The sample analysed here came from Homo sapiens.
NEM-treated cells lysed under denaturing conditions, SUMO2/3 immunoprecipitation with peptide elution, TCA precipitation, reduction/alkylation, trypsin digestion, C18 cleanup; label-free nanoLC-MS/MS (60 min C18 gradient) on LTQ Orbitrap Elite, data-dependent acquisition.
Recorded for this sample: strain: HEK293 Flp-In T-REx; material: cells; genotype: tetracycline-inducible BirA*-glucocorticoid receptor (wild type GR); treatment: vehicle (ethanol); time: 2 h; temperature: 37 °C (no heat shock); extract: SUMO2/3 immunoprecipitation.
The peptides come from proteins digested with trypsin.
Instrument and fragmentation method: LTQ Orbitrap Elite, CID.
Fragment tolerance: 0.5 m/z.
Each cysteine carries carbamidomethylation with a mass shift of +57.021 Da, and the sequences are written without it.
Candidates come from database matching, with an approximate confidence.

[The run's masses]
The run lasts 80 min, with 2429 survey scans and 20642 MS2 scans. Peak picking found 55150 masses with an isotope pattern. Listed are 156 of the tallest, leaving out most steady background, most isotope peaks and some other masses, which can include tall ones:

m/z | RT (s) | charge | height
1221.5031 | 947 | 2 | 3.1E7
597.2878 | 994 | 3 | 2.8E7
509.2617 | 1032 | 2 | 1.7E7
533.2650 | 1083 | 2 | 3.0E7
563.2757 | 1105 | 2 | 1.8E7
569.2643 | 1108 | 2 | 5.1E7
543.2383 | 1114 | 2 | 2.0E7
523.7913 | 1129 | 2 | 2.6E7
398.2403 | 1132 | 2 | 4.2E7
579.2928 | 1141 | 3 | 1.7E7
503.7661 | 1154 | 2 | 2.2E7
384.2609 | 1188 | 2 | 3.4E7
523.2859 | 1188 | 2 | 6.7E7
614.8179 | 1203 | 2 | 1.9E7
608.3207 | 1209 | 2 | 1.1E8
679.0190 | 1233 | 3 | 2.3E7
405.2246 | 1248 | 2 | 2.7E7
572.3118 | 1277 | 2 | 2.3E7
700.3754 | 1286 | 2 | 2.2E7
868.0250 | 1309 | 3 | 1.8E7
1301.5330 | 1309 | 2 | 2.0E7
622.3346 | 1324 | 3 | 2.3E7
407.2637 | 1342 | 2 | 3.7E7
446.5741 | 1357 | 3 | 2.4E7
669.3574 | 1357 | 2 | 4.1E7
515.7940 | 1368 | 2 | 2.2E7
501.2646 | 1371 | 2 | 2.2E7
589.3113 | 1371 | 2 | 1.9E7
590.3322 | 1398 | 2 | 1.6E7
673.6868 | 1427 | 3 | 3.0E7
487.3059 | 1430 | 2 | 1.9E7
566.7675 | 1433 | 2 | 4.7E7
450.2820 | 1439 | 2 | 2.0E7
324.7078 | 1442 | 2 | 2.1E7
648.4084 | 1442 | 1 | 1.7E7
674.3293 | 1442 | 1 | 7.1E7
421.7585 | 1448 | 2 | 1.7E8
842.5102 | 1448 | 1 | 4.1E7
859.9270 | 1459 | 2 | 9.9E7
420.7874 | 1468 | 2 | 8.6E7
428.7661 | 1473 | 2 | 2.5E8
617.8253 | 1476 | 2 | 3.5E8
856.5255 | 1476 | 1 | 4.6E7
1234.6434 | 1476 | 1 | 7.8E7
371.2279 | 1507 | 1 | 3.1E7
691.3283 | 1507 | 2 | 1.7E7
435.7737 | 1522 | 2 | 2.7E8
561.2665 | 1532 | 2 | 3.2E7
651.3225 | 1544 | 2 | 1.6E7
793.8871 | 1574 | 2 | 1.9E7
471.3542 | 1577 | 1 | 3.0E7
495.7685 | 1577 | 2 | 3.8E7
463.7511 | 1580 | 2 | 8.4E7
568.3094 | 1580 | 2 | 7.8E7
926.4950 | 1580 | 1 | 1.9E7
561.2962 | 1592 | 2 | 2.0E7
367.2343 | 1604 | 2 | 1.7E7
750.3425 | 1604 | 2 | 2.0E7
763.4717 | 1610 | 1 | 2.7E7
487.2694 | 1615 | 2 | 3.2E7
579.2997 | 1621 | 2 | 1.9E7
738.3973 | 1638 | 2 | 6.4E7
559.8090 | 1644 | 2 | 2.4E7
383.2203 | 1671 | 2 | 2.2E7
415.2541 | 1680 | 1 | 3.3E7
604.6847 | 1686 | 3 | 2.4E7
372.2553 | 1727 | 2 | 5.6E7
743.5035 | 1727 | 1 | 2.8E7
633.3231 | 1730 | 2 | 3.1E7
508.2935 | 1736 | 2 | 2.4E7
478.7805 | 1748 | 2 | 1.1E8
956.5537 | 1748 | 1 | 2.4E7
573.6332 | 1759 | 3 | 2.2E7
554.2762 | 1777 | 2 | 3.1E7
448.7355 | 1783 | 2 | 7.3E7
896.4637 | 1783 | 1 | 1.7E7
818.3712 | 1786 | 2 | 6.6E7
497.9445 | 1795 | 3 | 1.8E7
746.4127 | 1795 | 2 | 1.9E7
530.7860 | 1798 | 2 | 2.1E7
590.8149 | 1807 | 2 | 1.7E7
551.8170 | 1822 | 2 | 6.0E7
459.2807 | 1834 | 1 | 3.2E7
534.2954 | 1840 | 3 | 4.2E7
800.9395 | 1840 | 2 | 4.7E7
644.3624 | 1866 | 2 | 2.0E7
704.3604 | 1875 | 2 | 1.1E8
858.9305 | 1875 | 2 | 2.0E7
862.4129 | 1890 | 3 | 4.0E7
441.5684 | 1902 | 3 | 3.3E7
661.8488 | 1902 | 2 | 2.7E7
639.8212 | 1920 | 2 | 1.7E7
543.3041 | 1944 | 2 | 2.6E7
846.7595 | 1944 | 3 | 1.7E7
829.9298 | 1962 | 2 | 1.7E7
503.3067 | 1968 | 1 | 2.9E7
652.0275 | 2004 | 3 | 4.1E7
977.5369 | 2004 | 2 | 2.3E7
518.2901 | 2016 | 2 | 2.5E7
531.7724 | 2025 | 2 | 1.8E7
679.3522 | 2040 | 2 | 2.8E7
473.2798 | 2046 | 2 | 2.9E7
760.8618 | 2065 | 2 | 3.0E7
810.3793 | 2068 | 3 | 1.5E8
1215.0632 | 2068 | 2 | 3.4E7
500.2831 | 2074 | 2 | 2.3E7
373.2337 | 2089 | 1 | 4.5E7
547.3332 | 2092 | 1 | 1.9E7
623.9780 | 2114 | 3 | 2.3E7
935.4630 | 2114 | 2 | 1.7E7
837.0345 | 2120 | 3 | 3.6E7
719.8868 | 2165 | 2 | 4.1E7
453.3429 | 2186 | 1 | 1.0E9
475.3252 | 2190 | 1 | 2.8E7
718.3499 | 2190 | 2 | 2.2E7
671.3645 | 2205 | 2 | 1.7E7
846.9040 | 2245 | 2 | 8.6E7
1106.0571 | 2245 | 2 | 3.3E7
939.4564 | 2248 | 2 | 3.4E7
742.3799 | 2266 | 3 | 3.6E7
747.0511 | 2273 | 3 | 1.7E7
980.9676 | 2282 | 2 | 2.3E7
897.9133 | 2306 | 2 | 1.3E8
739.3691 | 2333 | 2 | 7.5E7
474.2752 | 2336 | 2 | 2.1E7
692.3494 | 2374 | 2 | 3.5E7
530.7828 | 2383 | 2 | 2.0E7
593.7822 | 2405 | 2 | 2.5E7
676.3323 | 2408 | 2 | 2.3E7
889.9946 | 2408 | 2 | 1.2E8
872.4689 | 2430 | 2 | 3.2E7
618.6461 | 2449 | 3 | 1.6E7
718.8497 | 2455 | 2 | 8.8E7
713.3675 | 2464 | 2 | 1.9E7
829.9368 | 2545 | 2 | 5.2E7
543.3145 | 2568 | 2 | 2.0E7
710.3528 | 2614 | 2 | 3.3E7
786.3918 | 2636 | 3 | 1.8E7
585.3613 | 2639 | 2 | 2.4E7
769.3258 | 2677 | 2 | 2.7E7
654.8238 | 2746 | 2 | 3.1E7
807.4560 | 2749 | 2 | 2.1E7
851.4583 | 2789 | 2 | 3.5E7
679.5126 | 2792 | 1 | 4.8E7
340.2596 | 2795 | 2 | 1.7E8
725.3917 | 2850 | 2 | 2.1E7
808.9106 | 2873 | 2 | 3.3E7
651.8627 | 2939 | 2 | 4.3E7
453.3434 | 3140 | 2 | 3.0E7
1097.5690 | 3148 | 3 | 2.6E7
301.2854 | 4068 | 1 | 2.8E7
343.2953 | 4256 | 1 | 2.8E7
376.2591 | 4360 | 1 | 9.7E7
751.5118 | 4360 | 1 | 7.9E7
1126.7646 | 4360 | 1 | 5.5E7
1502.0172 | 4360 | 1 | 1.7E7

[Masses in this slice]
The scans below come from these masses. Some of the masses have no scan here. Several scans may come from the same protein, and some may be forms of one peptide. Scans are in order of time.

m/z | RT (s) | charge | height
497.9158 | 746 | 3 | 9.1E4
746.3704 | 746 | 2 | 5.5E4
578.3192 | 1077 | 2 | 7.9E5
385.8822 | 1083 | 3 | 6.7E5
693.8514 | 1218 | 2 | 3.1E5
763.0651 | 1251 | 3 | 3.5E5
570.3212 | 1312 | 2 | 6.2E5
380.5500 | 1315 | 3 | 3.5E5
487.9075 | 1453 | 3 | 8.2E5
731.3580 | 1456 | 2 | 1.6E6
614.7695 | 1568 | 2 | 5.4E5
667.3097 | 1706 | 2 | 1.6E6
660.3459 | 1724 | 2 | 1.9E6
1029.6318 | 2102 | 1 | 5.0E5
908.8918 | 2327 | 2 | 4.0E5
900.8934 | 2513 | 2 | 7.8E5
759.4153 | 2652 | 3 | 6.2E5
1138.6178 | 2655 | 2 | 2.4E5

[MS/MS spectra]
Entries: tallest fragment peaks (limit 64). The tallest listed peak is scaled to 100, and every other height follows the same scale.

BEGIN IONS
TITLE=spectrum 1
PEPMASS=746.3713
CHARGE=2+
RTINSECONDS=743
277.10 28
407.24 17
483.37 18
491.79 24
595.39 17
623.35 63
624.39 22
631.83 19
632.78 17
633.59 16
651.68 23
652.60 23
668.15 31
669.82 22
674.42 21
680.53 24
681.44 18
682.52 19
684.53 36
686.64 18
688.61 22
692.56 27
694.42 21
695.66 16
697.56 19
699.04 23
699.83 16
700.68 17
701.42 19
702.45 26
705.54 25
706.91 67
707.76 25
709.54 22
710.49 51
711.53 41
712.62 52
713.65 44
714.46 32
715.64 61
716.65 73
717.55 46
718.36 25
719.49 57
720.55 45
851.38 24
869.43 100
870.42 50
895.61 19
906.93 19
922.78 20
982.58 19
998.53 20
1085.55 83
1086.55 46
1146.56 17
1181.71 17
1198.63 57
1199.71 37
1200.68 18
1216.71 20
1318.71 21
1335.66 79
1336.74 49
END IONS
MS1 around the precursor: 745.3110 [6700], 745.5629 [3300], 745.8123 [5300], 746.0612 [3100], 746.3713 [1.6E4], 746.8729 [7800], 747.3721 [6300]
Peak annotations: 869.43 -> y8, 998.53 -> y9 +E, 1085.55 -> y10 +S, 1198.63 -> y11 +L, 1335.66 -> y12 +H, 407.24 -> b3 +RHL, 623.35 -> b5 +SE, 680.53 -> b6 +G, 895.61 -> b8 +TN, 982.58 -> b9 +S, 1216.71 -> b11 +YA, 277.10 -> b2-17, 595.39 -> a5, 624.39 -> b5 isotope, 870.42 -> y8 isotope, 1086.55 -> y10 isotope, 1199.71 -> y11 isotope, 1336.74 -> y12 isotope
Likeliest peptide: RHLSEGTNSYATR
How sure: confident, 99%
Protein: MORC family CW-type zinc finger protein 3 (MORC3, Q14149)

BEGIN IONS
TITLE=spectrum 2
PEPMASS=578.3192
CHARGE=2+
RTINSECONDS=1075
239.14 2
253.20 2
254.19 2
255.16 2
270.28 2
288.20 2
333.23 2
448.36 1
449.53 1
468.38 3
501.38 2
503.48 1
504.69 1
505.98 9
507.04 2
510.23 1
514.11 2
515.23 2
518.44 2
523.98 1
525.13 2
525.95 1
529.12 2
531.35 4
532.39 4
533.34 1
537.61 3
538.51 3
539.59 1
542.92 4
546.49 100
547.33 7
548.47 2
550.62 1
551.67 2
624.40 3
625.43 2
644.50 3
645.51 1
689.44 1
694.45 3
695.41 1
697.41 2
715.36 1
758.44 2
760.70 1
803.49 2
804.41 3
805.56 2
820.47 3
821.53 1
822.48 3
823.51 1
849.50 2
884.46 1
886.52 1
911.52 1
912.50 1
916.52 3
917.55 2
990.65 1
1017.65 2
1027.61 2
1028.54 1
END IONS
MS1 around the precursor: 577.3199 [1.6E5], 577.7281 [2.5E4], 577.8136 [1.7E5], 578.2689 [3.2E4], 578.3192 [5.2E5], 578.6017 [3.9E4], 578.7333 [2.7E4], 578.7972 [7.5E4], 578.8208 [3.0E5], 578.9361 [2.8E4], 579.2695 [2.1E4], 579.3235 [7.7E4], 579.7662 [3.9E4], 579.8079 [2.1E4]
Peak annotations: 758.44 -> y6, 624.40 -> b5, 254.19 -> y2-18, 644.50 -> y5-17, 253.20 -> b2-17, 625.43 -> b5 isotope, 645.51 -> y5-17 isotope
Likeliest peptide: IRQPEM(+15.99)IPR
How sure: probable, 90%
Protein: MORC family CW-type zinc finger protein 3 (MORC3, Q14149)

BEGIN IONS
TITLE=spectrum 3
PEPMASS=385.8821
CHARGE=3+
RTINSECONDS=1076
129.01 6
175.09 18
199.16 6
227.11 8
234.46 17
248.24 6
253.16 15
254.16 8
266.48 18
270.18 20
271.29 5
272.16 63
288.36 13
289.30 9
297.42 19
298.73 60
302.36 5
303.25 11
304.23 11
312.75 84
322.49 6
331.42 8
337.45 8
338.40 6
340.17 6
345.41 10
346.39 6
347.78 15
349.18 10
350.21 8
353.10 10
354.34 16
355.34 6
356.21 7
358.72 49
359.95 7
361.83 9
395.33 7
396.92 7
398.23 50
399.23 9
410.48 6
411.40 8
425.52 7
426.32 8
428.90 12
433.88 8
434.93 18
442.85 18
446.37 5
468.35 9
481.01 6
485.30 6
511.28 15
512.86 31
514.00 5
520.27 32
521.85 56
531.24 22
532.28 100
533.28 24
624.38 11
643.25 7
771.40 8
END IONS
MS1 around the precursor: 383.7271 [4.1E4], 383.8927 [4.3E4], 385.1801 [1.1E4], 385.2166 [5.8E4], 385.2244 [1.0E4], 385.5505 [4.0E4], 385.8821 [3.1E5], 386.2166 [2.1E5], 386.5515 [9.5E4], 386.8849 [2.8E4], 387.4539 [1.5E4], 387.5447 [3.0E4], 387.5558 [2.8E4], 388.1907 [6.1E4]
Peak annotations: 175.09 -> y1 +R, 272.16 -> y2 +P, 532.28 -> y4 +M(+15.99)I, 331.42 -> y5(2+) +E, 521.85 -> y8(2+) +RQP, 270.18 -> b2 +IR, 398.23 -> b3 +Q, 248.24 -> b4(2+) +P, 624.38 -> b5 +E, 312.75 -> b5(2+), 771.40 -> b6 +M(+15.99), 442.85 -> b7(2+) +I, 253.16 -> b2-17, 433.88 -> b7-18(2+), 399.23 -> b3 isotope, 533.28 -> y4 isotope
Likeliest peptide: IRQPEM(+15.99)IPR
How sure: confident, 99%
Protein: MORC family CW-type zinc finger protein 3 (MORC3, Q14149)

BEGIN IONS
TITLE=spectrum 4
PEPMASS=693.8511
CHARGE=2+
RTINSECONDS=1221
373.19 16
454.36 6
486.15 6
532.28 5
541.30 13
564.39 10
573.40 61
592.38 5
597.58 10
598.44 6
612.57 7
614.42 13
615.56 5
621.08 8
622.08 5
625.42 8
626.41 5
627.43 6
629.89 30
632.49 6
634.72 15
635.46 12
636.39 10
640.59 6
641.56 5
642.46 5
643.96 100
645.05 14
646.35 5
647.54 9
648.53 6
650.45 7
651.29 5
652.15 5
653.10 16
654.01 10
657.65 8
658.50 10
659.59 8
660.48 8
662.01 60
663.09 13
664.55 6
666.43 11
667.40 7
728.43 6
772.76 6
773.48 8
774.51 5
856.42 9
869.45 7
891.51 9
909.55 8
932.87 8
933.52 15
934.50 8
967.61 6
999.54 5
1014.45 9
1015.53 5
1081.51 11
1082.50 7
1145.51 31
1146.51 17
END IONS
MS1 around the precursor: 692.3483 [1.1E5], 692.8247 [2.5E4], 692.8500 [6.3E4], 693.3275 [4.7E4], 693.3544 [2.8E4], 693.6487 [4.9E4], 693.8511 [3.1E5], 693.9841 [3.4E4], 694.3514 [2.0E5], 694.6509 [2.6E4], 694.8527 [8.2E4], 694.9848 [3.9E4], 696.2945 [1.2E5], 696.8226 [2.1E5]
Peak annotations: 373.19 -> y3 +PEK, 486.15 -> y4 +L, 614.42 -> y5 +Q, 933.52 -> y8 +GM(+15.99)D, 1145.51 -> y10 +PD, 573.40 -> y10(2+), 629.89 -> y11(2+) +L, 454.36 -> b4, 658.50 -> b6 +GM(+15.99), 773.48 -> b7 +D, 1014.45 -> b9 +QL, 615.56 -> y5 isotope, 774.51 -> b7 isotope, 934.50 -> y8 isotope, 1015.53 -> b9 isotope, 1146.51 -> y10 isotope
Likeliest peptide: KLPDGM(+15.99)DQLPEK
How sure: confident, 99%
Protein: MORC family CW-type zinc finger protein 3 (MORC3, Q14149)

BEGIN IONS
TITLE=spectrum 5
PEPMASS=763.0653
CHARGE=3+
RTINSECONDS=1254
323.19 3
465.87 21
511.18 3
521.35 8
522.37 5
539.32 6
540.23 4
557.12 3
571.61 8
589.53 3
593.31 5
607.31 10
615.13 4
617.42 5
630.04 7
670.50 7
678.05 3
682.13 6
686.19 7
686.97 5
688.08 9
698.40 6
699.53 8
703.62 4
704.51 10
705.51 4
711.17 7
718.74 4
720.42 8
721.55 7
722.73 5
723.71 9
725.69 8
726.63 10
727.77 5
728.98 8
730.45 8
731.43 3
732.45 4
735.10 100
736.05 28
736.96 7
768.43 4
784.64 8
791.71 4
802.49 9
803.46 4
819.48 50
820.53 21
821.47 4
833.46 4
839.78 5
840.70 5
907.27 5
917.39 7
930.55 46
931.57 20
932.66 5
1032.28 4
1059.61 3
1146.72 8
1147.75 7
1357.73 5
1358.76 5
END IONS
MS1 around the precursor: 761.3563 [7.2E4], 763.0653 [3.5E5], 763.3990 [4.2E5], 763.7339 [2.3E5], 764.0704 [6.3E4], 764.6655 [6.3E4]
Peak annotations: 617.42 -> y5, 704.51 -> y6 +S, 833.46 -> y7 +E, 930.55 -> y8 +P, 465.87 -> y8(2+), 1059.61 -> y9 +E, 1146.72 -> y10 +S, 735.10 -> y13(2+) +PPQ, 784.64 -> y14(2+) +V, 688.08 -> y18(3+), 725.69 -> y19(3+) +L, 720.42 -> b6, 819.48 -> b7 +V, 1357.73 -> b12, 802.49 -> b7-17, 705.51 -> y6 isotope, 803.46 -> b7-17 isotope, 820.53 -> b7 isotope, 931.57 -> y8 isotope, 1147.75 -> y10 isotope, 1358.76 -> b12 isotope
Likeliest peptide: LLNNHQVPPQSEPESNSLKR
How sure: confident, 99%
Protein: MORC family CW-type zinc finger protein 3 (MORC3, Q14149)

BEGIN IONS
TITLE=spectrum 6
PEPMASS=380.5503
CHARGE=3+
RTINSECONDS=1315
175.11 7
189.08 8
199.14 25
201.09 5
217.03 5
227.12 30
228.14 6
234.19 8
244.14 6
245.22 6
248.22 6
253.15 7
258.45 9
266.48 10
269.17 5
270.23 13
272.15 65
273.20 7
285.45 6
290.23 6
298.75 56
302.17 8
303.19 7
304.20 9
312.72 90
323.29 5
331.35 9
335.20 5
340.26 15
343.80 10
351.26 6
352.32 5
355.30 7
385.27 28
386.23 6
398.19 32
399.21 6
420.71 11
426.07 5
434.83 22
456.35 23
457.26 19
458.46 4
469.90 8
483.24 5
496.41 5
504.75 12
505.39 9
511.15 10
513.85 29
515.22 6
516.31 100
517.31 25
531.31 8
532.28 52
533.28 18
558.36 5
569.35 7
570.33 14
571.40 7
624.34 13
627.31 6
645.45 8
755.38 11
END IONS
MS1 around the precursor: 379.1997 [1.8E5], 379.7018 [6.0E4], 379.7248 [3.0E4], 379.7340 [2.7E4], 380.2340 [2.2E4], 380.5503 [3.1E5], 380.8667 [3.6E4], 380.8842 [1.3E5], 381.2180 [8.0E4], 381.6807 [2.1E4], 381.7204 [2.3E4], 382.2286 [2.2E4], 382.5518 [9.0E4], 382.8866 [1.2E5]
Relative to scan 3, this peptide measures about 16.00 Da lighter. The peaks in common include that scan's b2, b3, b4(2+), b5, b5(2+), y1 and y2. Moved by the same mass, divided by the ion's charge: scan 3's b6 to 755.38, b7(2+) to 434.83, y4 to 516.31, y5(2+) to 323.29, y8(2+) to 513.85.
Peak annotations: 175.11 -> y1 +R, 272.15 -> y2 +P, 385.27 -> y3 +I, 516.31 -> y4 +M, 645.45 -> y5 +E, 323.29 -> y5(2+), 513.85 -> y8(2+) +RQP, 270.23 -> b2 +IR, 398.19 -> b3 +Q, 248.22 -> b4(2+) +P, 624.34 -> b5 +E, 312.72 -> b5(2+), 755.38 -> b6 +M, 434.83 -> b7(2+) +I, 483.24 -> b8(2+) +P, 504.75 -> y8-18(2+), 253.15 -> b2-17, 386.23 -> y3 isotope, 399.21 -> b3 isotope, 517.31 -> y4 isotope
Likeliest peptide: IRQPEMIPR
How sure: confident, 99%
Protein: MORC family CW-type zinc finger protein 3 (MORC3, Q14149)

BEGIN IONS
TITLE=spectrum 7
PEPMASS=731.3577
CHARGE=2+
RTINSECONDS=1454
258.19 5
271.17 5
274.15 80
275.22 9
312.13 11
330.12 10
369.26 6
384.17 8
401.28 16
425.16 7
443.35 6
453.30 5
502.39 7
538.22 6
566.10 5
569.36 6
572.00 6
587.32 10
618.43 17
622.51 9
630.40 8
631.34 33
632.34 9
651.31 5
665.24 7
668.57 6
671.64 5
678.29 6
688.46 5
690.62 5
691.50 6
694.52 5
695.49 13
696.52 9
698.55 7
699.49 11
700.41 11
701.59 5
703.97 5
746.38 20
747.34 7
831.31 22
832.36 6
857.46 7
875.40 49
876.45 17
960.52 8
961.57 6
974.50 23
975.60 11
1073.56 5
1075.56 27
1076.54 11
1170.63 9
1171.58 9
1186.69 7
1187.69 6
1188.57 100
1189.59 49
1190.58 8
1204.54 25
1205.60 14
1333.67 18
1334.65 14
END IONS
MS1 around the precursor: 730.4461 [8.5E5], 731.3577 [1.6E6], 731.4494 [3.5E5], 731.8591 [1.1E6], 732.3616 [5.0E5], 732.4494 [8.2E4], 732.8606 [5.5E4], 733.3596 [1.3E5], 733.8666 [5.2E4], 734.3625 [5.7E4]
Peak annotations: 274.15 -> y2 +VR, 502.39 -> y4 +ID, 631.34 -> y5 +E, 746.38 -> y6 +D, 875.40 -> y7 +E, 974.50 -> y8 +V, 1075.56 -> y9 +T, 538.22 -> y9(2+), 1204.54 -> y10 +E, 1333.67 -> y11 +E, 258.19 -> b2 +KE, 587.32 -> b5 +ETV, 831.31 -> b7 +ED, 960.52 -> b8 +E, 1073.56 -> b9 +I, 1188.57 -> b10 +D, 857.46 -> y7-18, 1186.69 -> y10-18, 369.26 -> b3-18, 569.36 -> b5-18, 1171.58 -> b10-17, 632.34 -> y5 isotope, 747.34 -> y6 isotope, 832.36 -> b7 isotope, 876.45 -> y7 isotope, 961.57 -> b8 isotope, 975.60 -> y8 isotope, 1076.54 -> y9 isotope, 1187.69 -> y10-18 isotope, 1189.59 -> b10 isotope, 1205.60 -> y10 isotope, 1334.65 -> y11 isotope
Likeliest peptide: KEETVEDEIDVR
How sure: confident, 99%
Protein: MORC family CW-type zinc finger protein 3 (MORC3, Q14149)

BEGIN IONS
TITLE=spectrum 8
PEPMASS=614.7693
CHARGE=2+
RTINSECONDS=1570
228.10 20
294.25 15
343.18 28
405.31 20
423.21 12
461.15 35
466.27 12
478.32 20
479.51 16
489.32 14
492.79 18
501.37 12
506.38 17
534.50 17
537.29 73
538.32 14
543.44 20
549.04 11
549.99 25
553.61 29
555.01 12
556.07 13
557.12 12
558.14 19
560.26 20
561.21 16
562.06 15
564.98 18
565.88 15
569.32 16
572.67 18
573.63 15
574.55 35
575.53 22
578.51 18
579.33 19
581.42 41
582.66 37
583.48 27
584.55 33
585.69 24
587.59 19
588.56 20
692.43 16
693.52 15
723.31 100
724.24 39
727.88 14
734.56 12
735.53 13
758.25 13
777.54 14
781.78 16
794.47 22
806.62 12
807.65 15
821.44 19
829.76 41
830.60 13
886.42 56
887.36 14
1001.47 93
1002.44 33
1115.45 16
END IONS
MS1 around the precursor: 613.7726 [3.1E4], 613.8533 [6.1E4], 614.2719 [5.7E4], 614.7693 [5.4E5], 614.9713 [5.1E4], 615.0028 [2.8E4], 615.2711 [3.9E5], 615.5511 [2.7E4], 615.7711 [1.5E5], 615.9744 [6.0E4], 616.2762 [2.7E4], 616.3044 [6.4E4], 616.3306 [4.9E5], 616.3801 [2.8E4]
Peak annotations: 294.25 -> y2 +M(+15.99)K, 423.21 -> y3 +E, 537.29 -> y4 +N, 723.31 -> y5 +W, 886.42 -> y6 +Y, 1001.47 -> y7 +D, 501.37 -> y7(2+), 1115.45 -> y8 +N, 228.10 -> b2 +LN, 343.18 -> b3 +D, 506.38 -> b4 +Y, 692.43 -> b5 +W, 538.32 -> y4 isotope, 724.24 -> y5 isotope, 887.36 -> y6 isotope, 1002.44 -> y7 isotope
Likeliest peptide: LNDYWNEM(+15.99)K
How sure: confident, 99%
Protein: MORC family CW-type zinc finger protein 3 (MORC3, Q14149)

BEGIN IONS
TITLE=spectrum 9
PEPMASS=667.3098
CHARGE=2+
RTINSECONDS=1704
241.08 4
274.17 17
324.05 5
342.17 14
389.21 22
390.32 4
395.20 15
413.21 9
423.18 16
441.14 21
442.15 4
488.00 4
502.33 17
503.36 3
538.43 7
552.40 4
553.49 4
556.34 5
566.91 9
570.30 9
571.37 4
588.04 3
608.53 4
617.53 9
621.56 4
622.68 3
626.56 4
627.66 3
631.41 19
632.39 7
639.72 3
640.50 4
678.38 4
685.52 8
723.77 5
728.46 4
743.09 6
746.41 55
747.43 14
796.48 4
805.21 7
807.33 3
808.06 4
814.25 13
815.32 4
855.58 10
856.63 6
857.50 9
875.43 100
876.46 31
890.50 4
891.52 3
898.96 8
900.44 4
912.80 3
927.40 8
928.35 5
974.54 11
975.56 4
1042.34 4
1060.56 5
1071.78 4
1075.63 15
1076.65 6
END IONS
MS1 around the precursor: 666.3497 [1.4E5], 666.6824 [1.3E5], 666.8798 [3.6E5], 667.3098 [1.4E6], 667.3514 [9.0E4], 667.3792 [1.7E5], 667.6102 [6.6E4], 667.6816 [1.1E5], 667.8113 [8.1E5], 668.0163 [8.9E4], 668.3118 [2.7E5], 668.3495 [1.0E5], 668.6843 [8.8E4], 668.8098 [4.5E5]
Relative to scan 7, the neutral mass is about 128.10 Da lighter. The peaks in common include scan 7's y2, y4, y5, y6, y7, y8, y9 and y9(2+). Shifted by that mass: that scan's b10 to 1060.56 (b9 here).
Peak annotations: 274.17 -> y2 +VR, 389.21 -> y3 +D, 502.33 -> y4 +I, 631.41 -> y5 +E, 746.41 -> y6 +D, 875.43 -> y7 +E, 974.54 -> y8 +V, 1075.63 -> y9 +T, 538.43 -> y9(2+), 1060.56 -> b9, 728.46 -> y6-18, 857.50 -> y7-18, 241.08 -> b2-18, 342.17 -> b3-18, 441.14 -> b4-18, 570.30 -> b5-18, 814.25 -> b7-18, 927.40 -> b8-18, 390.32 -> y3 isotope, 442.15 -> b4-18 isotope, 503.36 -> y4 isotope, 571.37 -> b5-18 isotope, 632.39 -> y5 isotope, 747.43 -> y6 isotope, 815.32 -> b7-18 isotope, 876.46 -> y7 isotope, 928.35 -> b8-18 isotope, 975.56 -> y8 isotope, 1076.65 -> y9 isotope
Likeliest peptide: EETVEDEIDVR
How sure: confident, 99%
Protein: MORC family CW-type zinc finger protein 3 (MORC3, Q14149)

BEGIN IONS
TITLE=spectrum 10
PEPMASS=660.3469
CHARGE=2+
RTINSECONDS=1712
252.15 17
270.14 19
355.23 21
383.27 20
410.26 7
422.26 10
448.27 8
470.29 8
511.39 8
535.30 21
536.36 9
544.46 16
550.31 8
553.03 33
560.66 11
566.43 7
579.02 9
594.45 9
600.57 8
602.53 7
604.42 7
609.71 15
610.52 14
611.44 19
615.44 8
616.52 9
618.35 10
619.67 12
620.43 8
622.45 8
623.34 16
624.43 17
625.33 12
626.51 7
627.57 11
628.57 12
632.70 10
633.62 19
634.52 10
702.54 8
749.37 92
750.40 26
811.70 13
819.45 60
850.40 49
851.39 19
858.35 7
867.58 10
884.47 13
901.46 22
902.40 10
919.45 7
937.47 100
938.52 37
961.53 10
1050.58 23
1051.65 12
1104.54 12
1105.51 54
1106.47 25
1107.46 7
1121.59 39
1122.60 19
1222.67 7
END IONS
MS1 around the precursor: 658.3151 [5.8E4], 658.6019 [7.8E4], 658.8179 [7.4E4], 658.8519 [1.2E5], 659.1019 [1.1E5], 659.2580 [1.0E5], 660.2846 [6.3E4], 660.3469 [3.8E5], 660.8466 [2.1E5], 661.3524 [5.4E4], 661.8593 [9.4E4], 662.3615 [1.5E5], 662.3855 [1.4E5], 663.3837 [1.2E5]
Peak annotations: 749.37 -> y7, 850.40 -> y8 +T, 937.47 -> y9 +S, 1050.58 -> y10 +L, 1121.59 -> y11 +A, 1222.67 -> y12 +T, 270.14 -> b3 +PTA, 383.27 -> b4 +L, 470.29 -> b5 +S, 919.45 -> y9-18, 1104.54 -> y11-17, 252.15 -> b3-18, 884.47 -> b9-18, 355.23 -> a4, 961.53 -> a10, 750.40 -> y7 isotope, 851.39 -> y8 isotope, 938.52 -> y9 isotope, 1051.65 -> y10 isotope, 1122.60 -> y11 isotope
Likeliest peptide: PTALSTPSFSSPK
How sure: confident, 99%
Protein: MORC family CW-type zinc finger protein 3 (MORC3, Q14149)

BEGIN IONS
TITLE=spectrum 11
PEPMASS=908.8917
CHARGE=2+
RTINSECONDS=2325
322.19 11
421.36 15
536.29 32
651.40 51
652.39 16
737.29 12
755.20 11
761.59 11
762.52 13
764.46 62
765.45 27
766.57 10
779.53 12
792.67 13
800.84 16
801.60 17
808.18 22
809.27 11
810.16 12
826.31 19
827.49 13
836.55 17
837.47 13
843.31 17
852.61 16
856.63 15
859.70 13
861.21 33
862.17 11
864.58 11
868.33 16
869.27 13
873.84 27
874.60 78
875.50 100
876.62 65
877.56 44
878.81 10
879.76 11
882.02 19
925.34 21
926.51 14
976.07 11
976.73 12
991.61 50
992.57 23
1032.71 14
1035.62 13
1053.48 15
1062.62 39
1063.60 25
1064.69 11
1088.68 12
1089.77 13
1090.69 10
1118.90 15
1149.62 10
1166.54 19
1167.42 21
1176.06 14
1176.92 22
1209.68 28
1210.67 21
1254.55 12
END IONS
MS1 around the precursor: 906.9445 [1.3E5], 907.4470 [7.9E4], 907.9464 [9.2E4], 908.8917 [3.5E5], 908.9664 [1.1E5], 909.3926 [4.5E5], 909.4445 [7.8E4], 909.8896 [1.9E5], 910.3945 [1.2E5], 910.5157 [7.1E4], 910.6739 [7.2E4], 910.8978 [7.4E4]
Peak annotations: 322.19 -> y2 +FR, 421.36 -> y3 +V, 536.29 -> y4 +D, 651.40 -> y5 +D, 764.46 -> y6 +L, 991.61 -> y8 +VQ, 1062.62 -> y9 +A, 1209.68 -> y10 +M(+15.99), 755.20 -> b6, 826.31 -> b7 +A, 925.34 -> b8 +V, 1053.48 -> b9 +Q, 1166.54 -> b10 +L, 875.50 -> y7-17, 737.29 -> b6-18, 652.39 -> y5 isotope, 765.45 -> y6 isotope, 827.49 -> b7 isotope, 876.62 -> y7-17 isotope, 926.51 -> b8 isotope, 992.57 -> y8 isotope, 1063.60 -> y9 isotope, 1210.67 -> y10 isotope
Likeliest peptide: SEM(+15.99)DEM(+15.99)AVQLDDVFR
How sure: confident, 99%
Protein: MORC family CW-type zinc finger protein 3 (MORC3, Q14149)

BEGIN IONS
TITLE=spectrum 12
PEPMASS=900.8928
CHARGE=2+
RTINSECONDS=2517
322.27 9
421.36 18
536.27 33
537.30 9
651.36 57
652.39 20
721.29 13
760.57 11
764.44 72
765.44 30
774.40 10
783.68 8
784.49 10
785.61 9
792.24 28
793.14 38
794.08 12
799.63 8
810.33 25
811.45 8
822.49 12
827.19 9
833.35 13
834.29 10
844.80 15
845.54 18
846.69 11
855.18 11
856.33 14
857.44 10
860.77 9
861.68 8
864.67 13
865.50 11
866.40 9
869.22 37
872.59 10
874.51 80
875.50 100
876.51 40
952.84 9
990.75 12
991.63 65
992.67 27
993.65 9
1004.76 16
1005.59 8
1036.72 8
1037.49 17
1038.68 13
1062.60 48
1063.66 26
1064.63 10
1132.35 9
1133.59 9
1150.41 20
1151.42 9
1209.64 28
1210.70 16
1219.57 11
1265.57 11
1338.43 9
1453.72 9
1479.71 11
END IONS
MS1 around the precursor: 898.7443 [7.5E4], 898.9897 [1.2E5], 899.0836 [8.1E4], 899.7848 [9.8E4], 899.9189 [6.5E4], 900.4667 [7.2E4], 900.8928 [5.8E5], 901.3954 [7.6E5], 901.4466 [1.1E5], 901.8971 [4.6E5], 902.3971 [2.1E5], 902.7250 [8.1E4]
Compared with scan 11, this peptide measures about 16.00 Da lighter. The peaks in common include that scan's y2, y3, y4, y5, y6, y8, y9 and y10. Shifted by that mass: scan 11's b7 to 810.33, b9 to 1037.49, b10 to 1150.41.
Peak annotations: 322.27 -> y2 +FR, 421.36 -> y3 +V, 536.27 -> y4 +D, 651.36 -> y5 +D, 764.44 -> y6 +L, 991.63 -> y8 +VQ, 1062.60 -> y9 +A, 1209.64 -> y10 +M(+15.99), 1453.72 -> y12 +DE, 793.14 -> y13(2+) +M, 810.33 -> b7, 1037.49 -> b9 +VQ, 1150.41 -> b10 +L, 1265.57 -> b11 +D, 1479.71 -> b13 +DV, 875.50 -> y7-17, 721.29 -> b6-18, 792.24 -> b7-18, 1133.59 -> b10-17, 537.30 -> y4 isotope, 652.39 -> y5 isotope, 765.44 -> y6 isotope, 811.45 -> b7 isotope, 876.51 -> y7-17 isotope, 992.67 -> y8 isotope, 1038.68 -> b9 isotope, 1063.66 -> y9 isotope, 1151.42 -> b10 isotope, 1210.70 -> y10 isotope
Likeliest peptide: SEMDEM(+15.99)AVQLDDVFR
How sure: confident, 98%
Protein: MORC family CW-type zinc finger protein 3 (MORC3, Q14149)

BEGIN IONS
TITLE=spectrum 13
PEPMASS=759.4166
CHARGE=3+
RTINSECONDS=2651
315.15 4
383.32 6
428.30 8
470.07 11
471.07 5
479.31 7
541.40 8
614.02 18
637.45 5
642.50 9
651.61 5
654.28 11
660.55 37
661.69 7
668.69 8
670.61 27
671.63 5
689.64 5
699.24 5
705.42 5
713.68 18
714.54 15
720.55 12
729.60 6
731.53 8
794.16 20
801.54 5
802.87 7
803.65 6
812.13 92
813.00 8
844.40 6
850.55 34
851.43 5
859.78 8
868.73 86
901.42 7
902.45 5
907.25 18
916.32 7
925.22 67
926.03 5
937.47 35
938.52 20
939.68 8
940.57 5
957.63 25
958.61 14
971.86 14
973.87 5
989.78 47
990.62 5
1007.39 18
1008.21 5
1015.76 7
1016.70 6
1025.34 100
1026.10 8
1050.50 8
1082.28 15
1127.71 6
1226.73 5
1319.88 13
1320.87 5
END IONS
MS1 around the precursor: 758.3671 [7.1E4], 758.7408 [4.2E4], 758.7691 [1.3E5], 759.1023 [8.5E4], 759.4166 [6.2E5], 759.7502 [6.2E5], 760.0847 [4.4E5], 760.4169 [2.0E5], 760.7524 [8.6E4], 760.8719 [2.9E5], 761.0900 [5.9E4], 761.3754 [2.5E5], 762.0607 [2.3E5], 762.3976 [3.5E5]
Against scan 10, the neutral mass is about 956.55 Da heavier. Shared peaks include scan 10's y8, y9 and y10. Shifted by that mass: scan 10's b3 to 1226.73 (b11 here).
Peak annotations: 850.55 -> y8, 937.47 -> y9 +S, 1050.50 -> y10 +L, 1319.88 -> y13 +PTA, 660.55 -> y13(2+), 812.13 -> y15(2+) +FR, 868.73 -> y16(2+) +L, 925.22 -> y17(2+) +L, 989.78 -> y18(2+) +E, 1025.34 -> y19(2+) +A, 1082.28 -> y20(2+) +N, 428.30 -> b4, 541.40 -> b5 +L, 801.54 -> b7 +LF, 957.63 -> b8 +R, 479.31 -> b8(2+), 1226.73 -> b11 +PTA, 614.02 -> b11(2+), 670.61 -> b12(2+) +L, 973.87 -> b18(2+), 731.53 -> y7-18, 637.45 -> b6-17, 654.28 -> b6 or y18-18(3+), 851.43 -> y8 isotope, 938.52 -> y9 isotope, 958.61 -> b8 isotope, 1320.87 -> y13 isotope
Likeliest peptide: INAELLFRPTALSTPSFSSPK
How sure: confident, 99%
Protein: MORC family CW-type zinc finger protein 3 (MORC3, Q14149)

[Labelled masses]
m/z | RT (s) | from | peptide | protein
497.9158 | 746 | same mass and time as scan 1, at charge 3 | RHLSEGTNSYATR | MORC3
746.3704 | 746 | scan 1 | RHLSEGTNSYATR | MORC3
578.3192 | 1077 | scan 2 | IRQPEM(+15.99)IPR | MORC3
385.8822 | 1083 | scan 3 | IRQPEM(+15.99)IPR | MORC3
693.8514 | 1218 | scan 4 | KLPDGM(+15.99)DQLPEK | MORC3
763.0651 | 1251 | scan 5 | LLNNHQVPPQSEPESNSLKR | MORC3
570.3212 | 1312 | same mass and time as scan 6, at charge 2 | IRQPEMIPR | MORC3
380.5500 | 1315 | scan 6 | IRQPEMIPR | MORC3
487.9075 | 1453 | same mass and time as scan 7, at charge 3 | KEETVEDEIDVR | MORC3
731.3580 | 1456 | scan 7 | KEETVEDEIDVR | MORC3
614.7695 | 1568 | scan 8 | LNDYWNEM(+15.99)K | MORC3
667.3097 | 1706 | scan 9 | EETVEDEIDVR | MORC3
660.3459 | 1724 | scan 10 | PTALSTPSFSSPK | MORC3
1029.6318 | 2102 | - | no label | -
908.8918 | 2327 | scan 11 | SEM(+15.99)DEM(+15.99)AVQLDDVFR | MORC3
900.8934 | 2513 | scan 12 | SEMDEM(+15.99)AVQLDDVFR | MORC3
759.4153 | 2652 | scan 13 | INAELLFRPTALSTPSFSSPK | MORC3
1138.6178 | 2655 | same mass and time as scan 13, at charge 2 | INAELLFRPTALSTPSFSSPK | MORC3

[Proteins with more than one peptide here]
- Scans 1, 2, 3, 4, 5, 6, 7, 8, 9, 10, 11, 12 and 13: 10 peptides of MORC family CW-type zinc finger protein 3 (MORC3, Q14149). These scans cover residues 378-386, 421-432, 476-505, 511-543, 651-662 and 807-821 of its 939 residues.